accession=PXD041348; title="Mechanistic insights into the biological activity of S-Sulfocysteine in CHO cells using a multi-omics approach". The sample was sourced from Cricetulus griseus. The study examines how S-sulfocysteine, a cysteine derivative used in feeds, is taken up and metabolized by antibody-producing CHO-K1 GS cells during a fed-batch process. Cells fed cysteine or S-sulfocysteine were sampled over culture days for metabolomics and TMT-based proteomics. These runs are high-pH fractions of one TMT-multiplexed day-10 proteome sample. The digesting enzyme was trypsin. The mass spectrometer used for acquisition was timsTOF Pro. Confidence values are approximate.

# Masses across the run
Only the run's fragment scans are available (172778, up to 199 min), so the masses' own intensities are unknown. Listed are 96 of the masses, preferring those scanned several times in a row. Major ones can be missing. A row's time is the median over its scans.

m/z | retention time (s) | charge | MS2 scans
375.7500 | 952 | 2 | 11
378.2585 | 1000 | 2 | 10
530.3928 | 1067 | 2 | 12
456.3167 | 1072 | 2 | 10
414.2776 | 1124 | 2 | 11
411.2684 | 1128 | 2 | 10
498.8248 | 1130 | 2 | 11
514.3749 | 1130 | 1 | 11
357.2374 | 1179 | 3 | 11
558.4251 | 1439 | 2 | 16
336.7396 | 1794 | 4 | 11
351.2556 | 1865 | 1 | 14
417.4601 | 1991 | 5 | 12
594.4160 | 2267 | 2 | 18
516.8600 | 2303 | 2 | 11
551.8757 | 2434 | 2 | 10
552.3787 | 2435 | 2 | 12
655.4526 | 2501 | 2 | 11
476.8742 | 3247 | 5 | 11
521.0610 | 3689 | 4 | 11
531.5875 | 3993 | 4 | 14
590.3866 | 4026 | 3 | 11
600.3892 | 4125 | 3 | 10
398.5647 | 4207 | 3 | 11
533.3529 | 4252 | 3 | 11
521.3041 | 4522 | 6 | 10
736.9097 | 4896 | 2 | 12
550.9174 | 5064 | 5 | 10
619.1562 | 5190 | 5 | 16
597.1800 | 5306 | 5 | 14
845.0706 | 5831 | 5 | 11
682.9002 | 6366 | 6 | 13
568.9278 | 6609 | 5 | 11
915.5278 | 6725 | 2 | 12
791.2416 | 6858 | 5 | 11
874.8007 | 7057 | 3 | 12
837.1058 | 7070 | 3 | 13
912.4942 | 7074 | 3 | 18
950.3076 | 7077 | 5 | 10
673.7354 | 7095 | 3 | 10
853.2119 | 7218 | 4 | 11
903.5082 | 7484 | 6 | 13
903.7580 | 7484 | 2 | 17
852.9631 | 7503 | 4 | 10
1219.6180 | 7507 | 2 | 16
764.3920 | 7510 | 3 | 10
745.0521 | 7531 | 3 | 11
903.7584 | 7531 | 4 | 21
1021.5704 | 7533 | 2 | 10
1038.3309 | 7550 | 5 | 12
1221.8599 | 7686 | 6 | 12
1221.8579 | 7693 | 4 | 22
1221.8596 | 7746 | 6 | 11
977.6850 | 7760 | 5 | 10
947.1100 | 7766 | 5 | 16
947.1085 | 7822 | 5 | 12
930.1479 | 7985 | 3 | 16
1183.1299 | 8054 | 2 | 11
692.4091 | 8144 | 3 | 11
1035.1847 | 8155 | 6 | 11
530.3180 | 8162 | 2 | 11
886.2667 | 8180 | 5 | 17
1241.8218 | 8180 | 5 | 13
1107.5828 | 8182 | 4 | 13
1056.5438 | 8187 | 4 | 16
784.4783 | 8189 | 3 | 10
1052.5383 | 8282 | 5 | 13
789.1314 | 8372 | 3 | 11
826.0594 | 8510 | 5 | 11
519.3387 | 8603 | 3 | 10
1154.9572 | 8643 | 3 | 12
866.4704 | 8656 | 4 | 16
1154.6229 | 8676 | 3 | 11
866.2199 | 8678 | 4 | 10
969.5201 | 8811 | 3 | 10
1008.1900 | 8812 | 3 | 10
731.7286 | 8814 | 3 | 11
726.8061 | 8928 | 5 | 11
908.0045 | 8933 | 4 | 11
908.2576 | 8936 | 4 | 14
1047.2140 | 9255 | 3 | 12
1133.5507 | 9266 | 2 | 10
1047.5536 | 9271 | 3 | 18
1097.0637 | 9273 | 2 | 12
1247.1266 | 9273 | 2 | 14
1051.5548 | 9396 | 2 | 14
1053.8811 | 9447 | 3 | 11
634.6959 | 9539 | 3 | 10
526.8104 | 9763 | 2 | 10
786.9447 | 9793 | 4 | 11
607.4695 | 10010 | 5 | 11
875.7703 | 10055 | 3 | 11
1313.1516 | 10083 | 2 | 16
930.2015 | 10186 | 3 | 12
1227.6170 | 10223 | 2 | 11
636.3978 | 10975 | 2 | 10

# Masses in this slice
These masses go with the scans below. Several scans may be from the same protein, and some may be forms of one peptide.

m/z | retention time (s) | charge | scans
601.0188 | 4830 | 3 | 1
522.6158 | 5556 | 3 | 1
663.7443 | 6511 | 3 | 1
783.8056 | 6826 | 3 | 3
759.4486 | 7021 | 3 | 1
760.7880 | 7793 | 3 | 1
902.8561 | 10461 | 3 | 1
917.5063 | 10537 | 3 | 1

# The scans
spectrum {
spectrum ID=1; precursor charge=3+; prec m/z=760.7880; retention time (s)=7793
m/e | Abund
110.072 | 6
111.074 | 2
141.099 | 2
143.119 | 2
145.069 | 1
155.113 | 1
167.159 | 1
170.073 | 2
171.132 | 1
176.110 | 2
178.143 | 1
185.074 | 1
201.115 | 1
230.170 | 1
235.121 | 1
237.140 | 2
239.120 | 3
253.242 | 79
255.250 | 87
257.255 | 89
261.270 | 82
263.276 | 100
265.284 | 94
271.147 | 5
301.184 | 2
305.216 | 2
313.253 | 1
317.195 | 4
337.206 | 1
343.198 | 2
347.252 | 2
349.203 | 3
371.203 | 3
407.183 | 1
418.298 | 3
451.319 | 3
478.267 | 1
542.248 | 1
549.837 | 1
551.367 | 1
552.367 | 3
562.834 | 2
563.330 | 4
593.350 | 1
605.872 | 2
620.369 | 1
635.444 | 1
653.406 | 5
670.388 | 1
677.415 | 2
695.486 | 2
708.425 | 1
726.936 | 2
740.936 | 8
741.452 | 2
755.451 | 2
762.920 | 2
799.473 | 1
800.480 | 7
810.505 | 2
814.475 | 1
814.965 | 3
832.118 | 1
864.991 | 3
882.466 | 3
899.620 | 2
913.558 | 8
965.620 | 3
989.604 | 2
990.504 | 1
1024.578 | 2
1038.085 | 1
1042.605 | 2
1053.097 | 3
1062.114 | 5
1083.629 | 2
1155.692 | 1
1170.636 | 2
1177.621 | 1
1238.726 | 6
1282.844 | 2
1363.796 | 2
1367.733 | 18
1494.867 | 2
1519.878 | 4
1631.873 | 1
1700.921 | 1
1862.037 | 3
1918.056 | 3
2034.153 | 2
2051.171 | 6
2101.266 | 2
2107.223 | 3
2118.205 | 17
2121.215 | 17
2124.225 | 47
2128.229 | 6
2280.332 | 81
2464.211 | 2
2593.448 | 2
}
Putative IDs:
  [+304.2071]-LK[+304.2071]DC[+57.0215]IELFTTK[+304.2071], probability 90%
Source protein: Ubiquitin carboxyl-terminal hydrolase (Usp15, A0A061IRA2)
Assigned peaks: 418.298 is b1; 451.319 is y1; 552.367 is y2; 563.330 is b4++; 653.406 is y3; 740.936 is b7++; 800.480 is y4; 814.475 is b8++; 864.991 is b9++; 913.558 is y5; 965.620 is b3; 1042.605 is y6; 1155.692 is y7; 1238.726 is b5; 2280.332 is p

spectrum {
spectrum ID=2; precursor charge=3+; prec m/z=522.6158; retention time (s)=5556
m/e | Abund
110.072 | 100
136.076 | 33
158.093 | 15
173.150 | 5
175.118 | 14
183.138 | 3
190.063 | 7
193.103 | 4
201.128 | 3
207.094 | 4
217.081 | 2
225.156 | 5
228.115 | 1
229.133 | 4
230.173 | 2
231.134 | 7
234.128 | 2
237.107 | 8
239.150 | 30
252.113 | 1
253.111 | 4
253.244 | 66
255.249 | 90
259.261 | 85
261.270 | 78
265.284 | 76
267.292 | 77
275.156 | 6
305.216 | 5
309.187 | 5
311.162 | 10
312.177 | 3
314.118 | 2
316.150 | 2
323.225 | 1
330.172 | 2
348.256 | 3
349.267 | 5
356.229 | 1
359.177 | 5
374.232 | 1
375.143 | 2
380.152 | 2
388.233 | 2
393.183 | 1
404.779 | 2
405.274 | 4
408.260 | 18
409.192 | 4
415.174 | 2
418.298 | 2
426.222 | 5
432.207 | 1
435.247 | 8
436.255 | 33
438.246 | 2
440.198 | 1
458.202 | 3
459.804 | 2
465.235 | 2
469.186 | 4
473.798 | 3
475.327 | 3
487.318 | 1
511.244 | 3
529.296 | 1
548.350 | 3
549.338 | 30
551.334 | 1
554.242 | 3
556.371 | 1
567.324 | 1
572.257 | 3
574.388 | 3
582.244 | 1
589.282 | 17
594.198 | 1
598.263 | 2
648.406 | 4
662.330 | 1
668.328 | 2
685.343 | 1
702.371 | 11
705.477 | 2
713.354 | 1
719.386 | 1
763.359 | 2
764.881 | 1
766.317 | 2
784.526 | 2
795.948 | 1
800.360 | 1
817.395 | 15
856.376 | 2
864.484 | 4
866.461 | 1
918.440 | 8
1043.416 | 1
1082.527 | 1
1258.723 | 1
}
Putative IDs:
  [+304.2071]-MIVTDIYNHR, probability 99%
Source protein: Ubiquitin carboxyl-terminal hydrolase (Usp15, A0A061IRA2)
Assigned peaks: 110.072 is Imm-H; 136.076 is Imm-Y; 158.093 is y1-NH3; 175.118 is y1; 305.216 is cleaved tag; 312.177 is y2; 316.150 is int. VTD; 408.260 is a1; 409.192 is y3-NH3; 415.174 is int. YNH; 426.222 is y3; 436.255 is b1; 549.338 is b2; 572.257 is y4-NH3; 589.282 is y4; 648.406 is b3; 685.343 is y5-NH3; 702.371 is y5; 800.360 is y6-NH3; 817.395 is y6; 864.484 is b5; 918.440 is y7

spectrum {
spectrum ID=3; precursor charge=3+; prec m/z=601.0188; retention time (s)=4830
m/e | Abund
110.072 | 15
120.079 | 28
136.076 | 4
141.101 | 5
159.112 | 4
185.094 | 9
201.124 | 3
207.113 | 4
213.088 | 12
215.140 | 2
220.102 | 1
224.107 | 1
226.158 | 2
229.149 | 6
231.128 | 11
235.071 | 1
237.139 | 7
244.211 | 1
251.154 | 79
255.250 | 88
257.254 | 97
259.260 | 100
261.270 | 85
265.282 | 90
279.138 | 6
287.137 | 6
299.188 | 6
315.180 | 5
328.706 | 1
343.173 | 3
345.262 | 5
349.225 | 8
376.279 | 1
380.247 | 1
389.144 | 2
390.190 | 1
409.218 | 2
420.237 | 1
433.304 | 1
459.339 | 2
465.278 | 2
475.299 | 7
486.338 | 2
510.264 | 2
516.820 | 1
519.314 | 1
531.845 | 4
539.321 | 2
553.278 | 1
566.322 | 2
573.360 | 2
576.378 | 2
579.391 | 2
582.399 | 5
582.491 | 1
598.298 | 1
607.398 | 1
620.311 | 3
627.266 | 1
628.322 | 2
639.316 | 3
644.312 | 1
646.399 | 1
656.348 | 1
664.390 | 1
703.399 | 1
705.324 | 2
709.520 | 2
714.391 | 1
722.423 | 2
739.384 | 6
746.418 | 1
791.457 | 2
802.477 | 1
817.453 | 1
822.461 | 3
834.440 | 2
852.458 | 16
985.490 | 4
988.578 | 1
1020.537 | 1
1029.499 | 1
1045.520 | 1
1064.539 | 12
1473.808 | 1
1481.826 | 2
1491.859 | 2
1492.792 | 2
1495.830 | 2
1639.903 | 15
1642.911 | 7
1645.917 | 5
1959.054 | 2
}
Putative IDs:
  [+304.2071]-K[+304.2071]PDITQTSFR, probability 90%
Source protein: RING-type E3 ubiquitin-protein ligase PPIL2 (Ppil2, G3HFY4)
Assigned peaks: 120.079 is Imm-F; 409.218 is y3; 475.299 is b3++; 510.264 is y4; 531.845 is b4++; 573.360 is b5-H2O++; 620.311 is y5-H2O; 646.399 is b6++; 709.520 is a1; 739.384 is y6; 834.440 is y7-H2O; 852.458 is y7; 1064.539 is y9

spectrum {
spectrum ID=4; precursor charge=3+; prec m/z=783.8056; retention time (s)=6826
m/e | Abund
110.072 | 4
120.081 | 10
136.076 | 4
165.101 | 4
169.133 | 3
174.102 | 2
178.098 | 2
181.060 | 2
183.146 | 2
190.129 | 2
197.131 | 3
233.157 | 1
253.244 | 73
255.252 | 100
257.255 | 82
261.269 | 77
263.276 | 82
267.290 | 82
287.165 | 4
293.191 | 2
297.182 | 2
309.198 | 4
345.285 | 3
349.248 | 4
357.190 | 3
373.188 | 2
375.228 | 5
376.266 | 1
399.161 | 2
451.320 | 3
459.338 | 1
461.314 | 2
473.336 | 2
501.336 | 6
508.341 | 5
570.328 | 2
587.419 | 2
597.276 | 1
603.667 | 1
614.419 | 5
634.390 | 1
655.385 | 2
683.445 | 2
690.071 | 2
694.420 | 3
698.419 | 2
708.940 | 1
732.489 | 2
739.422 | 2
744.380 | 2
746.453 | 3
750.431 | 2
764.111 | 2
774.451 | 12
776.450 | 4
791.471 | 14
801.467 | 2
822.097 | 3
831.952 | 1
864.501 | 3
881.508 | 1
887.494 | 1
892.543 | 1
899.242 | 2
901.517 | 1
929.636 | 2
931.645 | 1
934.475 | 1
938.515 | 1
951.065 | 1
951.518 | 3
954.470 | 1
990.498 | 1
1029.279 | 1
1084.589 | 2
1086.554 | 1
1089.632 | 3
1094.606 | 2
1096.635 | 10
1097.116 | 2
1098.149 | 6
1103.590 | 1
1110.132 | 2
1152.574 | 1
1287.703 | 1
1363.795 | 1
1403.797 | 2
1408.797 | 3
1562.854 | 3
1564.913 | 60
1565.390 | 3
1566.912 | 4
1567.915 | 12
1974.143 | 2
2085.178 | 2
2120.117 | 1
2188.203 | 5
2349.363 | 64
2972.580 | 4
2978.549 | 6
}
Putative IDs: unassigned

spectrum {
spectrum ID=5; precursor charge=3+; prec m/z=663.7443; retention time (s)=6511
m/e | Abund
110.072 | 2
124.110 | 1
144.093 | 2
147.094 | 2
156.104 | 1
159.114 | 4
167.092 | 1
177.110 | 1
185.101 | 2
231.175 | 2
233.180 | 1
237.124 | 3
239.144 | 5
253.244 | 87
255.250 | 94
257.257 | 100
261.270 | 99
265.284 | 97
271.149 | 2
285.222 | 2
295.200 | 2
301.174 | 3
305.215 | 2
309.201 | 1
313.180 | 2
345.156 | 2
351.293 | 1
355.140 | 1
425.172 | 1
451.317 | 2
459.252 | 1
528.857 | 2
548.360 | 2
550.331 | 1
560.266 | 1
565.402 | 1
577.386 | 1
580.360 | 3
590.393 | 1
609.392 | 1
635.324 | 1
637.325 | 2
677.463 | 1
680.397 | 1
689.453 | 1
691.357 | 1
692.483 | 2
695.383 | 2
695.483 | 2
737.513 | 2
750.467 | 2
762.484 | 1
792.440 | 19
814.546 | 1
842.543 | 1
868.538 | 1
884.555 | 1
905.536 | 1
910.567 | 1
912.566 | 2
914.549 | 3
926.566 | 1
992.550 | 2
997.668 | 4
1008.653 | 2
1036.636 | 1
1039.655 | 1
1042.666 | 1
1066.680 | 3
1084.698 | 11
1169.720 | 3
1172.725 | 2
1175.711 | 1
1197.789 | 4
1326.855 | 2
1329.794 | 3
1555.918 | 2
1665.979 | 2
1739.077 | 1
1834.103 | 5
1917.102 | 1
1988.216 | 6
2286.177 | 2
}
Putative IDs:
  [+304.2071]-K[+304.2071]IFSIPDEK[+304.2071], probability 90%
Source protein: Ubiquitin carboxyl-terminal hydrolase (Usp15, A0A061IRA2)
Assigned peaks: 305.215 is cleaved tag; 451.317 is y1; 580.360 is y2; 590.393 is b5-H2O++; 695.383 is y3; 737.513 is b1; 792.440 is y4; 905.536 is y5; 992.550 is y6; 997.668 is b3; 1066.680 is b4-H2O; 1084.698 is b4; 1197.789 is b5

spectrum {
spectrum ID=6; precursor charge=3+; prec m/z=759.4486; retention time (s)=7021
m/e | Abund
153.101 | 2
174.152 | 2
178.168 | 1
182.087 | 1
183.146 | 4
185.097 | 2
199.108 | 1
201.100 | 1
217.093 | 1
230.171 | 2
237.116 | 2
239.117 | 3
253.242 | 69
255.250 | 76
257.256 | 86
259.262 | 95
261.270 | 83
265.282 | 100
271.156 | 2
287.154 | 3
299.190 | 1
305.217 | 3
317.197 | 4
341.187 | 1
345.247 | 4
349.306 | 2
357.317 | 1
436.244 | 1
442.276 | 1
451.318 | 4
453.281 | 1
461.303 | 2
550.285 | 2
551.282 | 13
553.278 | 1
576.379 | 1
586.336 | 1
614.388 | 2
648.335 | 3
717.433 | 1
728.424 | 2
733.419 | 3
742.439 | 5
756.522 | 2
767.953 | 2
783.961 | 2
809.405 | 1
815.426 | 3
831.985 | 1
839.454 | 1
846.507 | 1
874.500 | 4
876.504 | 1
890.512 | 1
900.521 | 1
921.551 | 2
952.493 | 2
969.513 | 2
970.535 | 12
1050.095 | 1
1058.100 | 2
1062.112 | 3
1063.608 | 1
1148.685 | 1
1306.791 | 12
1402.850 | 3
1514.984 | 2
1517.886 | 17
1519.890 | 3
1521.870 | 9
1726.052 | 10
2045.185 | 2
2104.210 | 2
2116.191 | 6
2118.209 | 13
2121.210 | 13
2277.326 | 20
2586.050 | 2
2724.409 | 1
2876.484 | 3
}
Putative IDs:
  [+304.2071]-MDPLIK[+304.2071]PMQYK[+304.2071], probability 90%
Source protein: Ubiquitin carboxyl-terminal hydrolase (Usp15, A0A061IRA2)
Assigned peaks: 305.217 is cleaved tag; 451.318 is y1; 551.282 is b2; 614.388 is y2; 648.335 is b3; 742.439 is y3; 767.953 is b8++; 831.985 is b9++; 846.507 is a5; 874.500 is b5; 970.535 is y5; 1306.791 is b6; 1402.850 is y6; 1517.886 is b8-NH3; 1726.052 is y9

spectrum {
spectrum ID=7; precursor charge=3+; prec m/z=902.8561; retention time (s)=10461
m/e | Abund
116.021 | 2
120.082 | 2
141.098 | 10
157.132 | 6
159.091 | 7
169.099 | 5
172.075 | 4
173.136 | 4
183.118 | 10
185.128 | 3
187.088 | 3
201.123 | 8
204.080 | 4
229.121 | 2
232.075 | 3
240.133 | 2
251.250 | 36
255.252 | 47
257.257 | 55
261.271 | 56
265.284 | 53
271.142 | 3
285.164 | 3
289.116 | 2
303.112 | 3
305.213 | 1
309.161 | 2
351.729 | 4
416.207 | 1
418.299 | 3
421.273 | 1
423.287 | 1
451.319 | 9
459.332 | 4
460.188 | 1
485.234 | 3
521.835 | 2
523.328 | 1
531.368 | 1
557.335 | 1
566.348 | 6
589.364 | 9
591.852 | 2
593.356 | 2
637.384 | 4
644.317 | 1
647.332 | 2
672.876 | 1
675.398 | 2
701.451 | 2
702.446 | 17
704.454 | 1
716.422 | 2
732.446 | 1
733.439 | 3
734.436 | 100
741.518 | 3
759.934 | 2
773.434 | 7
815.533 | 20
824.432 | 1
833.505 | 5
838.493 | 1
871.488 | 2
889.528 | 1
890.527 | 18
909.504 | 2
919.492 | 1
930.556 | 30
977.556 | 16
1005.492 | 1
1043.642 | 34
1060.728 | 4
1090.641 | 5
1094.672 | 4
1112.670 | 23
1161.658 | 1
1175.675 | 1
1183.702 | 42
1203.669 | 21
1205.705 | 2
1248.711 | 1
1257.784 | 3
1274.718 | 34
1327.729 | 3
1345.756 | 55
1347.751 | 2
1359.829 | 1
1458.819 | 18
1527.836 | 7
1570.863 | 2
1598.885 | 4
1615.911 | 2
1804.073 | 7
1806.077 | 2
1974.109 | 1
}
Putative IDs:
  [+304.2071]-IGNILDLC[+57.0215]AALSALSGVPADK[+304.2071], probability 90%
Source protein: Ubiquitin carboxyl-terminal hydrolase (Usp15, A0A061IRA2)
Assigned peaks: 157.132 is int. AL-CO; 169.099 is int. PA; 185.128 is int. AL; 201.123 is int. LS; 204.080 is int. C[+57.0215]A-CO; 232.075 is int. C[+57.0215]A; 303.112 is int. C[+57.0215]AA; 305.213 is cleaved tag; 418.299 is b1; 451.319 is y1; 460.188 is int. DLC[+57.0215]A; 566.348 is y2; 589.364 is b3; 637.384 is y3; 702.446 is b4; 716.422 is y4-H2O; 734.436 is y4; 815.533 is b5; 833.505 is y5; 890.527 is y6; 930.556 is b6; 977.556 is y7; 1043.642 is b7; 1090.641 is y8; 1175.675 is a8; 1203.669 is b8; 1248.711 is y10; 1274.718 is b9; 1327.729 is b10-H2O; 1345.756 is b10; 1458.819 is b11; 1527.836 is b12-H2O; 1598.885 is b13-H2O

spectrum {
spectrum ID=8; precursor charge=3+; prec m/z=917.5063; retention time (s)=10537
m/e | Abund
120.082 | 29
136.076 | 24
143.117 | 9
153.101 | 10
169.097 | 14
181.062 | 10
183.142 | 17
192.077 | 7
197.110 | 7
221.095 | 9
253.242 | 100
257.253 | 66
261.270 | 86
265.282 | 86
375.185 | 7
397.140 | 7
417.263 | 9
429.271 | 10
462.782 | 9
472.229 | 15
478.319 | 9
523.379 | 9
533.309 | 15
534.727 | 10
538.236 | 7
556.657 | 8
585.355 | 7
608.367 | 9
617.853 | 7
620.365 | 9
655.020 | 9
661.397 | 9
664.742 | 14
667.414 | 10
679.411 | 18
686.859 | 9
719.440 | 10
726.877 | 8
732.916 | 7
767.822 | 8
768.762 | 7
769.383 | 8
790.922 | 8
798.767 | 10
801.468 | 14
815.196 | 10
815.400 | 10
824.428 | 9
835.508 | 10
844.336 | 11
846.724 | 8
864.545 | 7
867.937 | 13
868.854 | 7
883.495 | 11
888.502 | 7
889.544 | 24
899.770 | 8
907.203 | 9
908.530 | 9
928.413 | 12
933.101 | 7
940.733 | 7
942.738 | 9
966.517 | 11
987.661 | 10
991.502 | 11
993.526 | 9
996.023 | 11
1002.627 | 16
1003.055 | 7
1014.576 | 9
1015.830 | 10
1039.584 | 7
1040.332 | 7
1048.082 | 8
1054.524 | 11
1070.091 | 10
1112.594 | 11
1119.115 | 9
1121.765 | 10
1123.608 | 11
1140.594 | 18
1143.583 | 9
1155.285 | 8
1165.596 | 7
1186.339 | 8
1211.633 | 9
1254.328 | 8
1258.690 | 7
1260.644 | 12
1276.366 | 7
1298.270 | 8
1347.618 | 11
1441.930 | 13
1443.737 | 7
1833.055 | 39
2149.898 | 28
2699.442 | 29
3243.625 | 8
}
Putative IDs:
  [+304.2071]-ISVTFDPFC[+57.0215]YLTLPLPMK[+304.2071], probability 60%
Source protein: Ubiquitin carboxyl-terminal hydrolase (Usp15, A0A061IRA2), if the peptide is right
Assigned peaks: 120.082 is Imm-F; 136.076 is Imm-Y; 679.411 is y3; 883.495 is y12-H2O++; 889.544 is y5; 1002.627 is y6; 1123.608 is y16++

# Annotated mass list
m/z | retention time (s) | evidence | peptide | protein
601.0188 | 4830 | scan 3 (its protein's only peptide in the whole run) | [+304.2071]-K[+304.2071]PDITQTSFR | Ppil2 (rests on one peptide)
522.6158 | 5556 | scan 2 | [+304.2071]-MIVTDIYNHR | Usp15
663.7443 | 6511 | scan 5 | [+304.2071]-K[+304.2071]IFSIPDEK[+304.2071] | Usp15
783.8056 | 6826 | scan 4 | not assigned | -
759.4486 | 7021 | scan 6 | [+304.2071]-MDPLIK[+304.2071]PMQYK[+304.2071] | Usp15
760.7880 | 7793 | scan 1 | [+304.2071]-LK[+304.2071]DC[+57.0215]IELFTTK[+304.2071] | Usp15
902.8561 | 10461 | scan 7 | [+304.2071]-IGNILDLC[+57.0215]AALSALSGVPADK[+304.2071] | Usp15
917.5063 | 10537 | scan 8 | [+304.2071]-ISVTFDPFC[+57.0215]YLTLPLPMK[+304.2071] (uncertain) | Usp15, if the peptide is right

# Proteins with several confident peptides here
- Scans 1, 2, 5, 6 and 7: 5 peptides of Ubiquitin carboxyl-terminal hydrolase (Usp15, A0A061IRA2). These scans cover residues 167-175, 483-493, 499-529 and 788-798 of its 981 residues. Scan 8 may belong here too.